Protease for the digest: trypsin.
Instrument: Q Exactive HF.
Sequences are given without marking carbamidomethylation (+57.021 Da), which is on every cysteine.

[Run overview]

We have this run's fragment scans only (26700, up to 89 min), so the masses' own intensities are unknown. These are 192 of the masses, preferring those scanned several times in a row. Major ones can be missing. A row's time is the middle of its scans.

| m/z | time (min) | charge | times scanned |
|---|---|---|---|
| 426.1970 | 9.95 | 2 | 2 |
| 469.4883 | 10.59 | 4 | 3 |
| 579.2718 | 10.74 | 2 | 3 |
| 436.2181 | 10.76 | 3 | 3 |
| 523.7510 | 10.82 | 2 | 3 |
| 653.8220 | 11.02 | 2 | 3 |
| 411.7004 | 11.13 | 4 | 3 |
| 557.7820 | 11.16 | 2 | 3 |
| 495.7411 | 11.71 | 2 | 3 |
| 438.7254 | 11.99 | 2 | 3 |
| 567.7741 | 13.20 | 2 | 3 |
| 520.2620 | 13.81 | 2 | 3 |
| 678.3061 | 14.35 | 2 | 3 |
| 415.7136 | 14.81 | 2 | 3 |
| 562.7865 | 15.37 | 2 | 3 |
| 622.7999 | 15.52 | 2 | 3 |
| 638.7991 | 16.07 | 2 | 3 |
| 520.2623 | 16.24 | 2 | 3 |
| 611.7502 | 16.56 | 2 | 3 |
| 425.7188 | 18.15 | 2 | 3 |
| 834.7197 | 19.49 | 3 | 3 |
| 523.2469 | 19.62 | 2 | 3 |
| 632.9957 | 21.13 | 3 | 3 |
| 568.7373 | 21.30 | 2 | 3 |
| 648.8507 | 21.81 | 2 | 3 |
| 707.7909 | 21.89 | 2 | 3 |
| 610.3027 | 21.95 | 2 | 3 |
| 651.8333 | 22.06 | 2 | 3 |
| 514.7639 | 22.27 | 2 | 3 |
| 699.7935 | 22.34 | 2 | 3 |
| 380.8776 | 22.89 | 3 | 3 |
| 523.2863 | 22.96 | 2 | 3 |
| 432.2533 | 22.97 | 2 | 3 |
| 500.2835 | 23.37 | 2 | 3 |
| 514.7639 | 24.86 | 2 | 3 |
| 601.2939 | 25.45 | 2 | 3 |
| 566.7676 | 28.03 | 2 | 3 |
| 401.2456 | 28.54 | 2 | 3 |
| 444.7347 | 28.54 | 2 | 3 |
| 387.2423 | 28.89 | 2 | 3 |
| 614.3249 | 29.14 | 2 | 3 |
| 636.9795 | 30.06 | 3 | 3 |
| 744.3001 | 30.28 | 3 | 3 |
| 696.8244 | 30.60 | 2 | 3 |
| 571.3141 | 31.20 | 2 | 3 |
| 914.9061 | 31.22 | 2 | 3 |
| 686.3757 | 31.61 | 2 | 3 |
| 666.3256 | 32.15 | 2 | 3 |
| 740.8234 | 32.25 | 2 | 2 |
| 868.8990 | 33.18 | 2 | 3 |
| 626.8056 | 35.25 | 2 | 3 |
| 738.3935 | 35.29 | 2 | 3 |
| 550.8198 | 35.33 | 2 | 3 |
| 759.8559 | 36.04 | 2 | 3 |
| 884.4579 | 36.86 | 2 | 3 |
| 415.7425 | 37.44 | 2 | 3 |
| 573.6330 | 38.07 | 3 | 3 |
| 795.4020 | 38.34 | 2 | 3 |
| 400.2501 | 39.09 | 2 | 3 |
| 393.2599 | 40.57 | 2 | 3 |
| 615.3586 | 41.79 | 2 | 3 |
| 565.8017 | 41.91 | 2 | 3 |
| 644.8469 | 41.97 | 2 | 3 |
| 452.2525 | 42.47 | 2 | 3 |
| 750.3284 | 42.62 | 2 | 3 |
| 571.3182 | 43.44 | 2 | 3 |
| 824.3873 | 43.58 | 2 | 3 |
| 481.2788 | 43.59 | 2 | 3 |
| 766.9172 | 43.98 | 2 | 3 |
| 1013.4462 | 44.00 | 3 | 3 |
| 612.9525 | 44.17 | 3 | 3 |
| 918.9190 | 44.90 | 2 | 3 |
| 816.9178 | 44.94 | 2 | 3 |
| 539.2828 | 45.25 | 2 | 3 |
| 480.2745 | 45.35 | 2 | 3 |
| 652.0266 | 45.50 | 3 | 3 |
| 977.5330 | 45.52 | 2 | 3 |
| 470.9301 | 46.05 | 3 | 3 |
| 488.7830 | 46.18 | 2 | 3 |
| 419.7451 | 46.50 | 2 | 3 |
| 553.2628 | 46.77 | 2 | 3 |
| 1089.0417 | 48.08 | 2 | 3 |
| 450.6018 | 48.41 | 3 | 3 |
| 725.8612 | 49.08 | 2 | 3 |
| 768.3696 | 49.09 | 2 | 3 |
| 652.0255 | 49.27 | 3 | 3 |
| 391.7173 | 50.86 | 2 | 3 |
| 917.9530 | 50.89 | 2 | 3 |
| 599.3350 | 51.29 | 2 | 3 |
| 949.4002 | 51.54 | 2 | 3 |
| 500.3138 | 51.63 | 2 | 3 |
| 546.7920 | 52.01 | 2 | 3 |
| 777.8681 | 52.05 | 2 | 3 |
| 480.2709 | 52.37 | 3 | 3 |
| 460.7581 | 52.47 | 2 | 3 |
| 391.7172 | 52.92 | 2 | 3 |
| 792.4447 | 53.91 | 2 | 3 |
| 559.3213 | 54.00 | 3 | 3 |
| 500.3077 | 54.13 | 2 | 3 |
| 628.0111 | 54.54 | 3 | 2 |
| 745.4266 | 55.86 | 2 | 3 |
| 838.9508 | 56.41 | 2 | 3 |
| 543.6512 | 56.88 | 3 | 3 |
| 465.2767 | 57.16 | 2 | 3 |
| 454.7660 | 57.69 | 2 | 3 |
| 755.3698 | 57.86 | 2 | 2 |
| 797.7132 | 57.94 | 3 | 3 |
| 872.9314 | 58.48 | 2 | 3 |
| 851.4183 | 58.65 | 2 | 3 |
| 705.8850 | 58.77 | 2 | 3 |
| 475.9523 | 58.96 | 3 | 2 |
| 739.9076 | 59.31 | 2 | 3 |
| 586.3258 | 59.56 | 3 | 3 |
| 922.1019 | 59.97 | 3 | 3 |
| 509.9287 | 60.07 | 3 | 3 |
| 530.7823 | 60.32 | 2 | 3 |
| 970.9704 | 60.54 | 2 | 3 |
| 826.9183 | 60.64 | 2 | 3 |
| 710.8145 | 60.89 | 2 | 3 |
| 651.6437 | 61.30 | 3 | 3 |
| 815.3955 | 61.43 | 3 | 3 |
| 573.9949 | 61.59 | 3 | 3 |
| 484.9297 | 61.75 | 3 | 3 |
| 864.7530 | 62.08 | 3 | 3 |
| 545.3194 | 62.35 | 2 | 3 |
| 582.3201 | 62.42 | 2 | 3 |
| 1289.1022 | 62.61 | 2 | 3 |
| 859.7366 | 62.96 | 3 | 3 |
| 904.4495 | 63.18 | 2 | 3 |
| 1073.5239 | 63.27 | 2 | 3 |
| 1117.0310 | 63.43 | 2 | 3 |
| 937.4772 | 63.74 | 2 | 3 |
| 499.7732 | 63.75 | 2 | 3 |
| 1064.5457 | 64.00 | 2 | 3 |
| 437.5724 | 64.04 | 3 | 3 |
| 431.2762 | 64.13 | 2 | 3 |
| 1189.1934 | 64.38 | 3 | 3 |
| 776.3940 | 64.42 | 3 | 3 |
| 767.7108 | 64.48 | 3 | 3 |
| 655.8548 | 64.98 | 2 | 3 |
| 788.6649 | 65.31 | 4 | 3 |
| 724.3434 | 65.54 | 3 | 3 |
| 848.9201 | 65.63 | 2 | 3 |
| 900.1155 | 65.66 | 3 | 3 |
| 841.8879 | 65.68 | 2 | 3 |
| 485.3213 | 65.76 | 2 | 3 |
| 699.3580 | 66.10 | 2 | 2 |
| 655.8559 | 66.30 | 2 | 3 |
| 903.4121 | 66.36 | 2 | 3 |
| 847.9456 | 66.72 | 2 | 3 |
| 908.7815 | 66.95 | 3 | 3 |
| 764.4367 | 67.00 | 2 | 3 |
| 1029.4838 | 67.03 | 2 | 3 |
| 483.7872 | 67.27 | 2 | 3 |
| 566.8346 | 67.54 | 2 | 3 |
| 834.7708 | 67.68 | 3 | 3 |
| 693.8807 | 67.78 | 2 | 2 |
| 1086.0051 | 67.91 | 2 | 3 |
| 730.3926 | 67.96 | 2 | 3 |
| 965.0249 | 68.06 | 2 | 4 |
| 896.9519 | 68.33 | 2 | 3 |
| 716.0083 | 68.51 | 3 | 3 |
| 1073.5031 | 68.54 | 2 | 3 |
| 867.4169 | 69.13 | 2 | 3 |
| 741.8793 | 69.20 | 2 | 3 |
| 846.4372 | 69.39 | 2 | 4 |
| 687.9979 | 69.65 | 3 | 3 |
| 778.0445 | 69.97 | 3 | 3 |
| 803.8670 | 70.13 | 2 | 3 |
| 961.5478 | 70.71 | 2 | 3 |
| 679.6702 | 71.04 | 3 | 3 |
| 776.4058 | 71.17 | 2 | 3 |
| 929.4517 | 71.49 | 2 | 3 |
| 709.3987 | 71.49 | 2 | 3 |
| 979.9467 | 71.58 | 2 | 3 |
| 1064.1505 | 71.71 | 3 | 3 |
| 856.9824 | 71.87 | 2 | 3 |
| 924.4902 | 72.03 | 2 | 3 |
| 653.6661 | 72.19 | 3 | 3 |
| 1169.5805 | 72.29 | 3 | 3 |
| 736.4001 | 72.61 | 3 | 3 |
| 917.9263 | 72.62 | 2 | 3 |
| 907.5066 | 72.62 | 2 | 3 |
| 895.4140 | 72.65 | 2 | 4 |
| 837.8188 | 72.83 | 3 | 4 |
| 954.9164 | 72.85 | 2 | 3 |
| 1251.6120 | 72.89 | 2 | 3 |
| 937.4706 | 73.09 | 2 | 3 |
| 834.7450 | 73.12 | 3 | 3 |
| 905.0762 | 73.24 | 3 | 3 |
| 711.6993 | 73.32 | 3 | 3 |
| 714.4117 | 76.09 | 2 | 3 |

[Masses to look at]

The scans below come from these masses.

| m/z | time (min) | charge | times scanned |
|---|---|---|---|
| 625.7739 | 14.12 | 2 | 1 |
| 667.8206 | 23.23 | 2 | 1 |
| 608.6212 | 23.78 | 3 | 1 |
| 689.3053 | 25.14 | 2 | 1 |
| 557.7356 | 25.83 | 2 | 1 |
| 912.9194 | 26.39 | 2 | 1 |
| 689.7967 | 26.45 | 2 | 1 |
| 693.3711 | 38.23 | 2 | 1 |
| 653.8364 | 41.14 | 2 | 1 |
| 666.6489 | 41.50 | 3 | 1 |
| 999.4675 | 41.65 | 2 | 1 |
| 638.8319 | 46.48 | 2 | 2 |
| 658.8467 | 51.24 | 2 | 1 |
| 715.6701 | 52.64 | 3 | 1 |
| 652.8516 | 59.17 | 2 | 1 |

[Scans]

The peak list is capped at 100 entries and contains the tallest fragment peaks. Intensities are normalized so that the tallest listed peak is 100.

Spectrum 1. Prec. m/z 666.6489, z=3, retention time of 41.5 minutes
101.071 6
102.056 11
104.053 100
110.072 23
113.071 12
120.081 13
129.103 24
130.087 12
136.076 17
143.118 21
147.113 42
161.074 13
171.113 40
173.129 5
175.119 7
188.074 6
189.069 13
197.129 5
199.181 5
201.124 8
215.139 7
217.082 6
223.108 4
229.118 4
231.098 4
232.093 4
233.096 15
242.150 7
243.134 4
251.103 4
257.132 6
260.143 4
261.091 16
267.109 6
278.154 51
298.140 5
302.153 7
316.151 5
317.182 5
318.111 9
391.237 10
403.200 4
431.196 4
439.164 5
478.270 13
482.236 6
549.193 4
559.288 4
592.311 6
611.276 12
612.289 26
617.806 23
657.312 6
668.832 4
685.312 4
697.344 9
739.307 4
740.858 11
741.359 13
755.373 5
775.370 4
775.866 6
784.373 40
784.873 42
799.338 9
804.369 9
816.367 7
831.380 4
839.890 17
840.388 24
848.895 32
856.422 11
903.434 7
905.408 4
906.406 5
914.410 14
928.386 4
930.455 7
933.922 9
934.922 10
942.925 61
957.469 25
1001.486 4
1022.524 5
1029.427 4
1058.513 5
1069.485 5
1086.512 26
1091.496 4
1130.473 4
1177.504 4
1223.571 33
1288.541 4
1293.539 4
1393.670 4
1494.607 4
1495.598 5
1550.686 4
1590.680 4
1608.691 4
Annotation:
147.113 y1
278.154 y2
391.237 y3
478.270 y4
592.311 y5
755.373 y6
856.422 y7
957.469 y8
1086.512 y9
1223.571 y10
612.289 y10^2+
668.832 y11^2+
1393.670 y12
697.344 y12^2+
740.858 y13^2+
784.373 y14^2+
848.895 y15^2+
914.410 y16^2+
942.925 y17^2+
171.113 b2
302.153 b3
431.196 b4
775.370 b8
129.103 y1-H2O
130.087 y1-NH3
260.143 y2-H2O
1069.485 y9-NH3
775.866 y14-NH3^2+
839.890 y15-H2O^2+
840.388 y15-NH3^2+
905.408 y16-H2O^2+
933.922 y17-H2O^2+
1590.680 b15-NH3
143.118 a2
403.200 a4
161.074 internal-GM-CO
173.129 internal-SI-CO
189.069 internal-GM
201.124 internal-SI
217.082 internal-ES
231.098 internal-ET
232.093 internal-SSG
233.096 internal-ME-CO
261.091 internal-ME
267.109 internal-HE
318.111 internal-GME
102.056 imm. E
104.053 imm. M
110.072 imm. H
136.076 imm. Y
741.359 y13^2+ iso1
784.873 y14^2+ iso1
Best candidate: LGMESSGLHETTYNSIMK (prob. 0.99)

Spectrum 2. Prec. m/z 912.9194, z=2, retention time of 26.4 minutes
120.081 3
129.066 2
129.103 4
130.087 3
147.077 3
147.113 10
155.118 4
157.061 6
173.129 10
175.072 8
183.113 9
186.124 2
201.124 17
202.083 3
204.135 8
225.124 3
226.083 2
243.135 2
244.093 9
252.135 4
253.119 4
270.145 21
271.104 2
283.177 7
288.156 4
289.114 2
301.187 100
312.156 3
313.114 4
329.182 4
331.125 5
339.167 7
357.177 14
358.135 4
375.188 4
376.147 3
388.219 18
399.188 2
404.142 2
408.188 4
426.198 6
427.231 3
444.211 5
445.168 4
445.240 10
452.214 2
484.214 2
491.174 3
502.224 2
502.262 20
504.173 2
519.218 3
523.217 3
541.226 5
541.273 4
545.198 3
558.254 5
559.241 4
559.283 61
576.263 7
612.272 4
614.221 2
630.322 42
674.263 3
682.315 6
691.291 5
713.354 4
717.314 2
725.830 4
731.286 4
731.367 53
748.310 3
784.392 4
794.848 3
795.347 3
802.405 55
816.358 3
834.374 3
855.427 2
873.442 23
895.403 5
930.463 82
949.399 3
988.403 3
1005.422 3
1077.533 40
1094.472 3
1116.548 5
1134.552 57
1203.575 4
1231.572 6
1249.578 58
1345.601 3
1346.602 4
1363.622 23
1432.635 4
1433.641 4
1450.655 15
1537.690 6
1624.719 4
Annotation:
147.113 y1
204.135 y2
301.187 y3
388.219 y4
445.240 y5
502.262 y6
559.283 y7
630.322 y8
731.367 y9
802.405 y10
873.442 y11
930.463 y12
1077.533 y13
1134.552 y14
1249.578 y15
1363.622 y16
682.315 y16^2+
1450.655 y17
725.830 y17^2+
1537.690 y18
1624.719 y19
201.124 b2
288.156 b3
375.188 b4
576.263 b6
691.291 b7
748.310 b8
1094.472 b12
129.103 y1-H2O
130.087 y1-NH3
186.124 y2-H2O
283.177 y3-H2O
427.231 y5-H2O
541.273 y7-H2O
713.354 y9-H2O
784.392 y10-H2O
855.427 y11-H2O
1116.548 y14-H2O
1231.572 y15-H2O
1345.601 y16-H2O
1346.602 y16-NH3
1432.635 y17-H2O
1433.641 y17-NH3
717.314 y17-NH3^2+
183.113 b2-H2O
270.145 b3-H2O
357.177 b4-H2O
444.211 b5-H2O
558.254 b6-H2O
559.241 b6-NH3
674.263 b7-NH3
731.286 b8-NH3
1005.422 b11-H2O
173.129 a2
129.066 internal-GA
147.077 internal-SS-CO
157.061 internal-SS-H2O
175.072 internal-SS
202.083 internal-SN
271.104 internal-SSN-H2O
289.114 internal-SSN
376.147 internal-SSSN
404.142 internal-SSNN[Deamidated]
120.081 imm. F
Best candidate: LSSSSNN[Deamidated]GFGAATAGGGSPGK (prob. 0.99)

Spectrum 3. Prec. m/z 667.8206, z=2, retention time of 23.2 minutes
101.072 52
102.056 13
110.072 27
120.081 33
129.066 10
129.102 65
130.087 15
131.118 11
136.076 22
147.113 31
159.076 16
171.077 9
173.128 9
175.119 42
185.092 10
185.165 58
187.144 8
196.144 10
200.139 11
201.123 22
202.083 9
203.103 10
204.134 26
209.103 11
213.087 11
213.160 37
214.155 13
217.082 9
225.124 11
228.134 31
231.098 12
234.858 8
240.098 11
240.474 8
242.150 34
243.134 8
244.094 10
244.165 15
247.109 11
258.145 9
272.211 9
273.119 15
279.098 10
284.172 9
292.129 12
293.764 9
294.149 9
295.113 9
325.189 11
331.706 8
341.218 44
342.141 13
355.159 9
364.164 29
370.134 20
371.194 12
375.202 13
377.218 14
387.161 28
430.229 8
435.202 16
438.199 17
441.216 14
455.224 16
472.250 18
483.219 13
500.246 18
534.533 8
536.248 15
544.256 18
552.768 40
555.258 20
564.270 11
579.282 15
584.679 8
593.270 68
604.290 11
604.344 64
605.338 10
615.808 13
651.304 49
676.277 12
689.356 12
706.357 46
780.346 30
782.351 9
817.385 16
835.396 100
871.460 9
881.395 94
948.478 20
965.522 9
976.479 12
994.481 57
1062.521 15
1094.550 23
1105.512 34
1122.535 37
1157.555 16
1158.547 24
Annotation:
147.113 y1
204.134 y2
364.164 y3
435.202 y4
536.248 y5
593.270 y6
706.357 y7
835.396 y8
948.478 y9
1062.521 y10
159.076 b2
273.119 b3
387.161 b4
500.246 b5
129.102 y1-H2O
130.087 y1-NH3
817.385 y8-H2O
1158.547 y11-H2O
370.134 b4-NH3
483.219 b5-NH3
472.250 a5
102.056 imm. E
Best candidate: TGNNIELGTACGK (prob. 0.99)

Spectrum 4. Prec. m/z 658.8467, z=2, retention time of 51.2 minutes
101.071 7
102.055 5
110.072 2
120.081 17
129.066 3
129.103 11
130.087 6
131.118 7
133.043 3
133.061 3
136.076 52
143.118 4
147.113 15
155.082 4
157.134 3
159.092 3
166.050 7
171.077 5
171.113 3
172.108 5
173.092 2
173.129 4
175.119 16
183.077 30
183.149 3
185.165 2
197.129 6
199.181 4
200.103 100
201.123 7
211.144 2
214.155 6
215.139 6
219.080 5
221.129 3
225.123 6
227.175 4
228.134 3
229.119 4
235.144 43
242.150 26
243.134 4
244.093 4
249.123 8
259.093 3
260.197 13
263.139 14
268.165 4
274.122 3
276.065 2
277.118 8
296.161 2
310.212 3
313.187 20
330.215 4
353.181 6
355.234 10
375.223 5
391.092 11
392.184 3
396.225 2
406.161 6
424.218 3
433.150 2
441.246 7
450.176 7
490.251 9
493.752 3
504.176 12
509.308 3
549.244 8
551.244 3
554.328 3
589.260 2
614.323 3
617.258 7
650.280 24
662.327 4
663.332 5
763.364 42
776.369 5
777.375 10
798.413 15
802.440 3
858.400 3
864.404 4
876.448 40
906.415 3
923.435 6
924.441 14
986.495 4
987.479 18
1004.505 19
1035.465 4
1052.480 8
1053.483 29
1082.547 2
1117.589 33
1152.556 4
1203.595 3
Annotation:
147.113 y1
260.197 y2
375.223 y3
490.251 y4
650.280 y5
763.364 y6
876.448 y7
1004.505 y8
1117.589 y9
200.103 b2
313.187 b3
441.246 b4
554.328 b5
129.103 y1-H2O
130.087 y1-NH3
986.495 y8-H2O
987.479 y8-NH3
493.752 y8-H2O^2+
614.323 y10-H2O^2+
183.077 b2-NH3
296.161 b3-NH3
424.218 b4-NH3
172.108 a2
199.181 internal-IL-CO
201.123 internal-DL-CO
214.155 internal-QL-CO
227.175 internal-IL
229.119 internal-DL
242.150 internal-QL
274.122 internal-LC
276.065 internal-CD
355.234 internal-LQI
391.092 internal-CDD
504.176 internal-LCDD
101.071 imm. Q
133.043 imm. C(cam)
Best candidate: AQLQILCDDLK (prob. 0.99)

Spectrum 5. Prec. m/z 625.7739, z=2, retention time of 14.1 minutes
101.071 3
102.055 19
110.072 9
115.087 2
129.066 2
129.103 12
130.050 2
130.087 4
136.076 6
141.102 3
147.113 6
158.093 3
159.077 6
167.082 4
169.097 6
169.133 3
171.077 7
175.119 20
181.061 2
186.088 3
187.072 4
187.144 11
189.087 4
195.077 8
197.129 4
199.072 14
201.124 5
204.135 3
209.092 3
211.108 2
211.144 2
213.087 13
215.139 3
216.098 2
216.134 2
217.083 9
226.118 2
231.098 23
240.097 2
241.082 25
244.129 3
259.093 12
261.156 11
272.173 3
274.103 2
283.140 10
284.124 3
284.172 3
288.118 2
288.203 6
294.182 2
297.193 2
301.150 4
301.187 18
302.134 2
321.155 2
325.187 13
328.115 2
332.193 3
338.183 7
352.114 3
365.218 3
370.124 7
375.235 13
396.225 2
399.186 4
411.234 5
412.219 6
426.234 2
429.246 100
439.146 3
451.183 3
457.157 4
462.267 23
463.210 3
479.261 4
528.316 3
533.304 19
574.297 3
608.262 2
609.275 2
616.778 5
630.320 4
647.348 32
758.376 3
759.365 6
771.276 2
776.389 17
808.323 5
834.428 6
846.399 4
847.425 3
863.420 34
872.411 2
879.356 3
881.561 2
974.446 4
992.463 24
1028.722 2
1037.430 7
Annotation:
175.119 y1
288.203 y2
375.235 y3
462.267 y4
533.304 y5
647.348 y6
776.389 y7
863.420 y8
992.463 y9
259.093 b2
158.093 y1-NH3
630.320 y6-NH3
758.376 y7-H2O
759.365 y7-NH3
846.399 y8-NH3
974.446 y9-H2O
241.082 b2-H2O
370.124 b3-H2O
457.157 b4-H2O
771.276 b7-H2O
102.055 a1
231.098 a2
616.778 precursor-H2O^2+
159.077 internal-AS
186.088 internal-NA
189.087 internal-ES-CO
199.072 internal-ES-H2O
201.124 internal-SL
217.083 internal-ES
Best candidate: EEESENASSLR (prob. 0.99)

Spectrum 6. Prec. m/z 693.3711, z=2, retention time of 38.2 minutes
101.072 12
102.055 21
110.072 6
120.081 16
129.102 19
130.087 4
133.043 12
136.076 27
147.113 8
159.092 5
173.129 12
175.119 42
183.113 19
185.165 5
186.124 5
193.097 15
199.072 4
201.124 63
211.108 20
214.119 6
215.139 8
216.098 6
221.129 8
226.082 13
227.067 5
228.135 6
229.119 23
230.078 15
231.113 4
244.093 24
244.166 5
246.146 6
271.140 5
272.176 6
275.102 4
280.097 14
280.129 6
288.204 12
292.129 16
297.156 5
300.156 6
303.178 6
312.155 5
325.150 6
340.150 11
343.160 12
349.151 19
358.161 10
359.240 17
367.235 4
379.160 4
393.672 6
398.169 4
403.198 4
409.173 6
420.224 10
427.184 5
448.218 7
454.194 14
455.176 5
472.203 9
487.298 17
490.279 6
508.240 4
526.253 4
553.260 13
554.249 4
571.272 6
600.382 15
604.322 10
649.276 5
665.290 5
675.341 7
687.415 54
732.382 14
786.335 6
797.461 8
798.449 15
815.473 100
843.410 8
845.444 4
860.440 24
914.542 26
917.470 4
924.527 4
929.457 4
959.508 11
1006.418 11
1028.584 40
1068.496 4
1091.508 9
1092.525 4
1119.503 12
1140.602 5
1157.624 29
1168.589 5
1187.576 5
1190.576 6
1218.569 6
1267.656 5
Annotation:
175.119 y1
288.204 y2
359.240 y3
487.298 y4
600.382 y5
687.415 y6
815.473 y7
914.542 y8
1028.584 y9
1157.624 y10
229.119 b2
358.161 b3
472.203 b4
571.272 b5
797.461 y7-H2O
798.449 y7-NH3
1140.602 y10-NH3
211.108 b2-H2O
340.150 b3-H2O
454.194 b4-H2O
455.176 b4-NH3
553.260 b5-H2O
554.249 b5-NH3
102.055 a1
201.124 a2
186.124 internal-NV-CO
214.119 internal-NV
216.098 internal-QS
226.082 internal-EN-H2O
228.135 internal-VQ
244.093 internal-EN
325.150 internal-VEN-H2O
343.160 internal-VEN
101.072 imm. Q
Best candidate: EVENVQSLQAIR (prob. 0.99)

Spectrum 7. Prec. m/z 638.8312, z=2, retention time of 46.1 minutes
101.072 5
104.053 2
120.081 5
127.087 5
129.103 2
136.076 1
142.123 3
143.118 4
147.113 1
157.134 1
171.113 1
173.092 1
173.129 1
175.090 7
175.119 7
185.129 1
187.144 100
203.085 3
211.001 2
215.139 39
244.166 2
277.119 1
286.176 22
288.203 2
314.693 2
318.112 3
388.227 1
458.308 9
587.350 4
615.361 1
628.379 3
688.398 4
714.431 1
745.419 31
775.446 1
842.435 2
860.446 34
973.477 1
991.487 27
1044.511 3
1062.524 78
Annotation:
175.119 y1
288.203 y2
458.308 y4
587.350 y5
688.398 y6
745.419 y7
860.446 y8
991.487 y9
1062.524 y10
215.139 b2
286.176 b3
842.435 y8-H2O
973.477 y9-H2O
1044.511 y10-H2O
187.144 a2
143.118 internal-GL-CO
157.134 internal-IA-CO
171.113 internal-GL
175.090 internal-AM-CO
185.129 internal-IA
203.085 internal-AM
318.112 internal-AMD
104.053 imm. M
Best candidate: TIAMDGTEGLIR (prob. 0.99)

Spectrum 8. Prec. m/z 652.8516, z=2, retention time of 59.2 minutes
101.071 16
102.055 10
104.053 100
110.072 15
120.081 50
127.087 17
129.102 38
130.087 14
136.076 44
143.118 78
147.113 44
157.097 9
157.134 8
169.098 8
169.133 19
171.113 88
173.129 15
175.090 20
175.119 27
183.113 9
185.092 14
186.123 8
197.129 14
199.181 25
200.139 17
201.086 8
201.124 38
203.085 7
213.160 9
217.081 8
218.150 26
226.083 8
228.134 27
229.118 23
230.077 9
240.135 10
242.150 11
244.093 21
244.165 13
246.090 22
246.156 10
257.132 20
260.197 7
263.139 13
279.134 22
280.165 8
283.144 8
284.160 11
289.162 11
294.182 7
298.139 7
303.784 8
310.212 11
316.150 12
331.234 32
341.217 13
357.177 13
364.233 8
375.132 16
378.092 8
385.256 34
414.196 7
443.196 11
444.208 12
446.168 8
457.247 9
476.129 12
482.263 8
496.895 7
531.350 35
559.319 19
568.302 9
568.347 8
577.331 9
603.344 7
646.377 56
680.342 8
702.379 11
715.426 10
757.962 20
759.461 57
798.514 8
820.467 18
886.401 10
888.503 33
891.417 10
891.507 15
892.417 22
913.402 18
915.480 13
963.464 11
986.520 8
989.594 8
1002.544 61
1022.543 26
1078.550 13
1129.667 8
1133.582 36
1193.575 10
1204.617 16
Annotation:
147.113 y1
218.150 y2
331.234 y3
531.350 y5
646.377 y6
759.461 y7
888.503 y8
1002.544 y9
1133.582 y10
1204.617 y11
171.113 b2
129.102 y1-H2O
130.087 y1-NH3
200.139 y2-H2O
201.124 y2-NH3
143.118 a2
298.139 internal-LDS-H2O
316.150 internal-LDS
357.177 internal-NEL
375.132 internal-MNE
446.168 internal-AMNE
102.055 imm. E
104.053 imm. M
Best candidate: VAMNELDSILAK selected as M+1 (prob. 0.99)

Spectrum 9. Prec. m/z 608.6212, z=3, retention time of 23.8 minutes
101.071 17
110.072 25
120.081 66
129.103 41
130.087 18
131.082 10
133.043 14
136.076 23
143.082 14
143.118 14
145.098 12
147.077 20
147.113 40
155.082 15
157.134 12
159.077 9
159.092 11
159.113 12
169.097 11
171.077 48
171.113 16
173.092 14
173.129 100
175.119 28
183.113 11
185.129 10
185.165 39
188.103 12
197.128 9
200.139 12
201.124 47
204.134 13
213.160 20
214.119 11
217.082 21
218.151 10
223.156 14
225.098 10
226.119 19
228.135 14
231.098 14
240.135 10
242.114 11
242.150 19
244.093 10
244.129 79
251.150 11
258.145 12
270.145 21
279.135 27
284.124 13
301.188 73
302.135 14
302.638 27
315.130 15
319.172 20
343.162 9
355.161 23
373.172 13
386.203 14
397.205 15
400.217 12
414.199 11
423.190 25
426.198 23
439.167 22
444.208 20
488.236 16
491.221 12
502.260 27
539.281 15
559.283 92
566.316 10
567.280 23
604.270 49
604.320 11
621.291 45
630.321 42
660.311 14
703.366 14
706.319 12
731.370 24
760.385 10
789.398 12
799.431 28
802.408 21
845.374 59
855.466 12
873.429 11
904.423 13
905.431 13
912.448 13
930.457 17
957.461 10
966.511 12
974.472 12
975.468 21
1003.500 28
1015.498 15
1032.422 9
Compared with scan 2, this peptide measures about 0.98 Da lighter. Shared peaks include that scan's y2, y3, y6, y7, y8, y9, y10 and y12.
Annotation:
147.113 y1
204.134 y2
301.188 y3
502.260 y6
559.283 y7
630.321 y8
731.370 y9
802.408 y10
930.457 y12
201.124 b2
129.103 y1-H2O
130.087 y1-NH3
214.119 y5-H2O^2+
912.448 y12-H2O
183.113 b2-H2O
270.145 b3-H2O
444.208 b5-H2O
173.129 a2
226.119 internal-AAT-H2O
242.114 internal-GSP
244.129 internal-AAT
120.081 imm. F
Best candidate: LSSSSNNGFGAATAGGGSPGK (prob. 0.99)

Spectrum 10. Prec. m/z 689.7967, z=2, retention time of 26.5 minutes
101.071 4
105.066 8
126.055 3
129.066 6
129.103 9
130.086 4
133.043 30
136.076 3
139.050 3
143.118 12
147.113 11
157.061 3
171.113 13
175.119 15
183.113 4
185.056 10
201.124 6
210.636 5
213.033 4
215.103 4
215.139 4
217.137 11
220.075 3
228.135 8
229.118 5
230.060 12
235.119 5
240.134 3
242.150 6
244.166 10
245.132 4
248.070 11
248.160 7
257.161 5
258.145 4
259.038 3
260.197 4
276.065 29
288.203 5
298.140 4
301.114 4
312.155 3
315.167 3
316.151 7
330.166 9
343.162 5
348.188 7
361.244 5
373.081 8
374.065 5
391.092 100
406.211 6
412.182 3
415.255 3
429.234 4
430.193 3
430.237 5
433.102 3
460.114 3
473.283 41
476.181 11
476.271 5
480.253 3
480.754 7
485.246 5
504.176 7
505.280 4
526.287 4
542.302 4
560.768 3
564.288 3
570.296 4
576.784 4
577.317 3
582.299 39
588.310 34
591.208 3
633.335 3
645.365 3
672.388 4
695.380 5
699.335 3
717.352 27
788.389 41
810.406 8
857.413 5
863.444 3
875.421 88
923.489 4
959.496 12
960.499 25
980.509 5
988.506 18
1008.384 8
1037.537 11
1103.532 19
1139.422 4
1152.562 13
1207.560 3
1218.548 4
Annotation:
175.119 y1
288.203 y2
473.283 y4
588.310 y5
717.352 y6
788.389 y7
875.421 y8
988.506 y9
1103.532 y10
276.065 b2
391.092 b3
504.176 b4
591.208 b5
699.335 y6-H2O
857.413 y8-H2O
373.081 b3-H2O
133.043 a1
248.070 a2
476.181 a4
183.113 internal-LS-H2O
201.124 internal-LS
229.118 internal-DL
242.150 internal-QL
298.140 internal-DLS-H2O
301.114 internal-N[Deamidated]GQ
316.151 internal-DLS
101.071 imm. Q
Best candidate: CDDLSAEN[Deamidated]GQLR (prob. 0.99)

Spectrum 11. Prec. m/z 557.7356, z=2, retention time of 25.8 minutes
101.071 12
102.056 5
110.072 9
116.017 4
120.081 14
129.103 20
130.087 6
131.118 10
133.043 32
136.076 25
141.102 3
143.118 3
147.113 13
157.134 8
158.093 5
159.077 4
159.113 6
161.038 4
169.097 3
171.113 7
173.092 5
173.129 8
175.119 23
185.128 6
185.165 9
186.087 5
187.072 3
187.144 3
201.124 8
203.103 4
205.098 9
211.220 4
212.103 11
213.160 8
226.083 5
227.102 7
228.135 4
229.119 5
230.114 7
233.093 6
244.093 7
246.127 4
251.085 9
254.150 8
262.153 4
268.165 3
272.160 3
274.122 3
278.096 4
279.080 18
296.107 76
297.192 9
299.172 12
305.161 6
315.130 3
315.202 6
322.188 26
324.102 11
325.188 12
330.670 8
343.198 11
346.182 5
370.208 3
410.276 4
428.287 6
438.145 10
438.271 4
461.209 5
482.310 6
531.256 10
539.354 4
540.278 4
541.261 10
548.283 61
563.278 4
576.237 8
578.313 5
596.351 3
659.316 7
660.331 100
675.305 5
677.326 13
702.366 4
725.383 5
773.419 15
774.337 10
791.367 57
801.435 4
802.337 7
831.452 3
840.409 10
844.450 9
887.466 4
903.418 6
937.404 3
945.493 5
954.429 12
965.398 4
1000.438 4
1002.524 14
Annotation:
175.119 y1
322.188 y2
548.283 y4
677.326 y5
791.367 y6
954.429 y7
324.102 b2
438.145 b3
158.093 y1-NH3
305.161 y2-NH3
531.256 y4-NH3
659.316 y5-H2O
774.337 y6-NH3
937.404 y7-NH3
133.043 a1
296.107 a2
102.056 imm. E
120.081 imm. F
136.076 imm. Y
Best candidate: CYNEPEFR (prob. 0.99)

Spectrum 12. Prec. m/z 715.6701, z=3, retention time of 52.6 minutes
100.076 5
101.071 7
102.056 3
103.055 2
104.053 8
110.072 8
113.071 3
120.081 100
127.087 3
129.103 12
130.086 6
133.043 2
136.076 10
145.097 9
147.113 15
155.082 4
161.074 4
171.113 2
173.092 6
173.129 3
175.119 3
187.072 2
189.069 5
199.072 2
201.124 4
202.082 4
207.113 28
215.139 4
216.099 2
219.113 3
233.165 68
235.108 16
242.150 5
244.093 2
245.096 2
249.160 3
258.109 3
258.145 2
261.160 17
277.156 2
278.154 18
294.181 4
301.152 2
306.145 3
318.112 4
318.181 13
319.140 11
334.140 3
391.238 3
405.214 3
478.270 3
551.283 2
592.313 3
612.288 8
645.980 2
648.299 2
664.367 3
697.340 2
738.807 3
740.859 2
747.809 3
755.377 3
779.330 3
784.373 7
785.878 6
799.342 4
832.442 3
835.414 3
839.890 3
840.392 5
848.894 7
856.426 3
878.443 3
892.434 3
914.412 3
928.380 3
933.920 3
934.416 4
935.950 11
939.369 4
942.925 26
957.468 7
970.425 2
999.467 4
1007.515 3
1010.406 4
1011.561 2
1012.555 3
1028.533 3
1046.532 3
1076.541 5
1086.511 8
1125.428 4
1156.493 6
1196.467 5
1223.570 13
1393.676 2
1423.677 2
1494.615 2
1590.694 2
Compared with scan 1, the neutral mass is about 147.06 Da heavier. Shared peaks include that scan's y10^2+, y12, y12^2+, y13^2+, y14^2+, y15^2+, y16^2+ and y17^2+. Moved by the same mass: that scan's b2 to 318.181 (b3 here).
Annotation:
147.113 y1
278.154 y2
391.238 y3
478.270 y4
592.313 y5
755.377 y6
856.426 y7
957.468 y8
1086.511 y9
1223.570 y10
612.288 y10^2+
1393.676 y12
697.340 y12^2+
740.859 y13^2+
784.373 y14^2+
848.894 y15^2+
914.412 y16^2+
942.925 y17^2+
999.467 y18^2+
261.160 b2
318.181 b3
934.416 b17^2+
129.103 y1-H2O
130.086 y1-NH3
839.890 y15-H2O^2+
840.392 y15-NH3^2+
933.920 y17-H2O^2+
233.165 a2
161.074 internal-GM-CO
171.113 internal-LG
173.129 internal-SI-CO
189.069 internal-GM
201.124 internal-SI
202.082 internal-NS
258.145 internal-SGL
318.112 internal-GME
102.056 imm. E
104.053 imm. M
110.072 imm. H
120.081 imm. F
136.076 imm. Y
Best candidate: FLGMESSGLHETTYNSIMK (prob. 0.99)

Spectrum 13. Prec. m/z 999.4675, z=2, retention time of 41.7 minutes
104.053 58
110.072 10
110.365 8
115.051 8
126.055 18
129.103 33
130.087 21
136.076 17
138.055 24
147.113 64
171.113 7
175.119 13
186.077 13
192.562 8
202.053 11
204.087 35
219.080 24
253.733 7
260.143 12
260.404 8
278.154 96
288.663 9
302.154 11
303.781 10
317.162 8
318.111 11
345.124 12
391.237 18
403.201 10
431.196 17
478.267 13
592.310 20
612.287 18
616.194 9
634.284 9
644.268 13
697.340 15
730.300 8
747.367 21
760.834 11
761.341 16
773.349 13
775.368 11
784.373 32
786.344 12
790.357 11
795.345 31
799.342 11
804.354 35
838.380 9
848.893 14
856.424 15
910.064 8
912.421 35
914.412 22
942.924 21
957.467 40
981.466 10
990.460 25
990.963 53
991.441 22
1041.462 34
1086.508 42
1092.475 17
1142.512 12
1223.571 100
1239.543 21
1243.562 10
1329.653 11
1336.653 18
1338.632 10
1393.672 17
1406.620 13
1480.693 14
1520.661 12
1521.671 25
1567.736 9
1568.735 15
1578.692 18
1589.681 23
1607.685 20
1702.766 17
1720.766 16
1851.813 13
The same neutral mass as scan 1, at another charge and at about the same time. Recurring here: that scan's y10, y10^2+, y12, y12^2+, y14^2+, y15^2+, y16^2+ and y17^2+.
Annotation:
147.113 y1
278.154 y2
391.237 y3
478.267 y4
592.310 y5
856.424 y7
957.467 y8
1086.508 y9
1223.571 y10
612.287 y10^2+
1336.653 y11
1393.672 y12
697.340 y12^2+
1480.693 y13
1567.736 y14
784.373 y14^2+
848.893 y15^2+
914.412 y16^2+
942.924 y17^2+
171.113 b2
302.154 b3
431.196 b4
775.368 b8
912.421 b9
1041.462 b10
1142.512 b11
1243.562 b12
1406.620 b13
1520.661 b14
760.834 b14^2+
1607.685 b15
804.354 b15^2+
1720.766 b16
1851.813 b17
129.103 y1-H2O
130.087 y1-NH3
260.143 y2-H2O
644.268 b7-H2O
1589.681 b15-H2O
795.345 b15-H2O^2+
1702.766 b16-H2O
403.201 a4
747.367 a8
990.460 precursor-H2O^2+
990.963 precursor-NH3^2+
318.111 internal-GME
104.053 imm. M
110.072 imm. H
136.076 imm. Y
761.341 b14^2+ iso1
1568.735 y14 iso1
Best candidate: LGMESSGLHETTYNSIMK (prob. 0.99)

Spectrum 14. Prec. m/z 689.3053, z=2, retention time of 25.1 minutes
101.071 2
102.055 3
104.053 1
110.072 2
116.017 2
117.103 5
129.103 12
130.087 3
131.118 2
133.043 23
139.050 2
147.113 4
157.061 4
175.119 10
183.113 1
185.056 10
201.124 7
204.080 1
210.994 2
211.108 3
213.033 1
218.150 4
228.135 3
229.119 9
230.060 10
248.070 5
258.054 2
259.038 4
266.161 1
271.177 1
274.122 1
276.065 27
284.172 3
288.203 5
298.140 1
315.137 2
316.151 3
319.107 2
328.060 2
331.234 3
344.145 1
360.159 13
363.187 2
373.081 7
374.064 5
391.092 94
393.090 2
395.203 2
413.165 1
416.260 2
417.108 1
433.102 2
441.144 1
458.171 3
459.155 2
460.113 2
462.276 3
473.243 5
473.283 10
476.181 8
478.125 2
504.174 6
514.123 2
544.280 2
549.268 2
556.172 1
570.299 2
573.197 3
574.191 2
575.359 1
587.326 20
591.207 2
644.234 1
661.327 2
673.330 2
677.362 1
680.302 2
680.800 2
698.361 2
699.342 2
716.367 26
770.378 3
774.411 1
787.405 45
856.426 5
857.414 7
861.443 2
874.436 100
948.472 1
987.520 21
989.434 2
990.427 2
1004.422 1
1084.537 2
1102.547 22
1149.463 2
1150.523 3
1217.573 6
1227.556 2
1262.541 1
Compared with scan 10, this peptide measures about 0.98 Da lighter. Shared peaks include that scan's b2, b3, b4, b5, y1, y2 and y4. Moved by the same mass: scan 10's y5 to 587.326, y6 to 716.367, y7 to 787.405, y8 to 874.436, y9 to 987.520.
Annotation:
175.119 y1
288.203 y2
416.260 y3
473.283 y4
587.326 y5
716.367 y6
787.405 y7
874.436 y8
987.520 y9
1102.547 y10
1217.573 y11
276.065 b2
391.092 b3
504.174 b4
591.207 b5
271.177 y2-NH3
570.299 y5-NH3
698.361 y6-H2O
699.342 y6-NH3
770.378 y7-NH3
856.426 y8-H2O
857.414 y8-NH3
1084.537 y10-H2O
258.054 b2-H2O
373.081 b3-H2O
573.197 b5-H2O
644.234 b6-H2O
133.043 a1
248.070 a2
476.181 a4
680.302 precursor-H2O^2+
183.113 internal-LS-H2O
201.124 internal-LS
229.119 internal-DL
298.140 internal-DLS-H2O
316.151 internal-DLS
344.145 internal-DDL
101.071 imm. Q
102.055 imm. E
680.800 precursor-H2O^2+ iso1
Best candidate: CDDLSAENGQLR (prob. 0.99)

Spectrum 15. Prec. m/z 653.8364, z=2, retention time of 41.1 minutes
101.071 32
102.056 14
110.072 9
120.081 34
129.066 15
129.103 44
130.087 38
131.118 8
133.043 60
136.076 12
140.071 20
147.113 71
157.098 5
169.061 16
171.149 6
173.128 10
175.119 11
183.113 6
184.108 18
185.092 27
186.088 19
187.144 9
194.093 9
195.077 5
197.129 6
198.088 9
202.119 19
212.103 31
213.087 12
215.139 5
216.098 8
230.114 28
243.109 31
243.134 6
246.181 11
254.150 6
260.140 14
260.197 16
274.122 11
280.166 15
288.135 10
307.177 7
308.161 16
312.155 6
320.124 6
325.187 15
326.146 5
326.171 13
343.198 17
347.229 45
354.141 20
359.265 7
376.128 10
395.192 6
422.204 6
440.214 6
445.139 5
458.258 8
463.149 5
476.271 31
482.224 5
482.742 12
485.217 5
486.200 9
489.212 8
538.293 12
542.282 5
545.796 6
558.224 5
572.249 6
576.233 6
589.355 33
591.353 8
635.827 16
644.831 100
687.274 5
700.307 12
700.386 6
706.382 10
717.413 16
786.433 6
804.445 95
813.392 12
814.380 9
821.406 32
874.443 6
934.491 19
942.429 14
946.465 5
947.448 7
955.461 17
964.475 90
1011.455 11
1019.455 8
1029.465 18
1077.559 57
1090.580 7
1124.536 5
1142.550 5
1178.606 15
Annotation:
147.113 y1
260.197 y2
347.229 y3
476.271 y4
589.355 y5
717.413 y6
804.445 y7
964.475 y8
482.742 y8^2+
1077.559 y9
1178.606 y10
230.114 b2
343.198 b3
129.103 y1-H2O
130.087 y1-NH3
458.258 y4-H2O
700.386 y6-NH3
786.433 y7-H2O
946.465 y8-H2O
947.448 y8-NH3
212.103 b2-H2O
213.087 b2-NH3
325.187 b3-H2O
326.171 b3-NH3
485.217 b4-H2O
486.200 b4-NH3
572.249 b5-H2O
700.307 b6-H2O
813.392 b7-H2O
814.380 b7-NH3
942.429 b8-H2O
1029.465 b9-H2O
1142.550 b10-H2O
101.071 a1
202.119 a2
644.831 precursor-H2O^2+
187.144 internal-TL-CO
197.129 internal-TL-H2O
198.088 internal-SQ-H2O
215.139 internal-TL
216.098 internal-SQ
243.134 internal-LE
274.122 internal-LC
376.128 internal-CSQ
489.212 internal-LCSQ
102.056 imm. E
133.043 imm. C(cam)
Best candidate: QTLCSQLESIK (prob. 0.99)

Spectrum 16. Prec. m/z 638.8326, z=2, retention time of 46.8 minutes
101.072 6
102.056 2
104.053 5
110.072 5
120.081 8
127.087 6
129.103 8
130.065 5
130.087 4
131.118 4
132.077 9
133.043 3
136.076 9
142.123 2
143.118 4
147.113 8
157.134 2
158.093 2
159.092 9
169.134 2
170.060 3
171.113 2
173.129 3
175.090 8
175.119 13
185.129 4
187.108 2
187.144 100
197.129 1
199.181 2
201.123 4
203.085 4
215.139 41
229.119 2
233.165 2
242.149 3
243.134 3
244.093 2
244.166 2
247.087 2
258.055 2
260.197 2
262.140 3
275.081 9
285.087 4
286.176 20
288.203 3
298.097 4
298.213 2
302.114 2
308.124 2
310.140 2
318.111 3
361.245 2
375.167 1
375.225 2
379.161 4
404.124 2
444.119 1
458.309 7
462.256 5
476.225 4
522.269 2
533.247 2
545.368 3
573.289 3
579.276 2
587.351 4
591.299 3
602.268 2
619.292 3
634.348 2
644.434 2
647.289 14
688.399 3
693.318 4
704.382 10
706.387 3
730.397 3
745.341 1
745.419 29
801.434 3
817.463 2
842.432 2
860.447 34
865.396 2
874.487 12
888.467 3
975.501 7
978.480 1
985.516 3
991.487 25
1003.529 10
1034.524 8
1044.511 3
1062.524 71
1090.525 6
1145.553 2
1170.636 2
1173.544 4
Same precursor as scan 7. The peaks in common include scan 7's y2, y4, y5, y6, y7, y8, y9 and y10.
Annotation:
175.119 y1
288.203 y2
458.309 y4
587.351 y5
688.399 y6
745.419 y7
860.447 y8
991.487 y9
1062.524 y10
215.139 b2
286.176 b3
158.093 y1-NH3
842.432 y8-H2O
1044.511 y10-H2O
197.129 b2-H2O
187.144 a2
143.118 internal-GL-CO
157.134 internal-IA-CO
171.113 internal-GL
175.090 internal-AM-CO
185.129 internal-IA
203.085 internal-AM
318.111 internal-AMD
102.056 imm. E
104.053 imm. M
Best candidate: TIAMDGTEGLIR (prob. 0.99)

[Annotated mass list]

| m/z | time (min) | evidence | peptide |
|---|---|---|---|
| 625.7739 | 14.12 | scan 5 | EEESENASSLR |
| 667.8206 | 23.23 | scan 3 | TGNNIELGTACGK |
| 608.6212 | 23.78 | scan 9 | LSSSSNNGFGAATAGGGSPGK |
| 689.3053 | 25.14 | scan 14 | CDDLSAENGQLR |
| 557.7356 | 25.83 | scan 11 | CYNEPEFR |
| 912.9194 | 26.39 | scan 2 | LSSSSNN[Deamidated]GFGAATAGGGSPGK |
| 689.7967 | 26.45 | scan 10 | CDDLSAEN[Deamidated]GQLR |
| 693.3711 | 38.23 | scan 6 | EVENVQSLQAIR |
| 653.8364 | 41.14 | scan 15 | QTLCSQLESIK |
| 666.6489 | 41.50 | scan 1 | LGMESSGLHETTYNSIMK |
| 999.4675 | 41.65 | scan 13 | LGMESSGLHETTYNSIMK |
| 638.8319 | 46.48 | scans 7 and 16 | TIAMDGTEGLIR |
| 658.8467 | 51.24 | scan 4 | AQLQILCDDLK |
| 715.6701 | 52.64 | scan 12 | FLGMESSGLHETTYNSIMK |
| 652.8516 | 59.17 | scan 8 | VAMNELDSILAK selected as M+1 |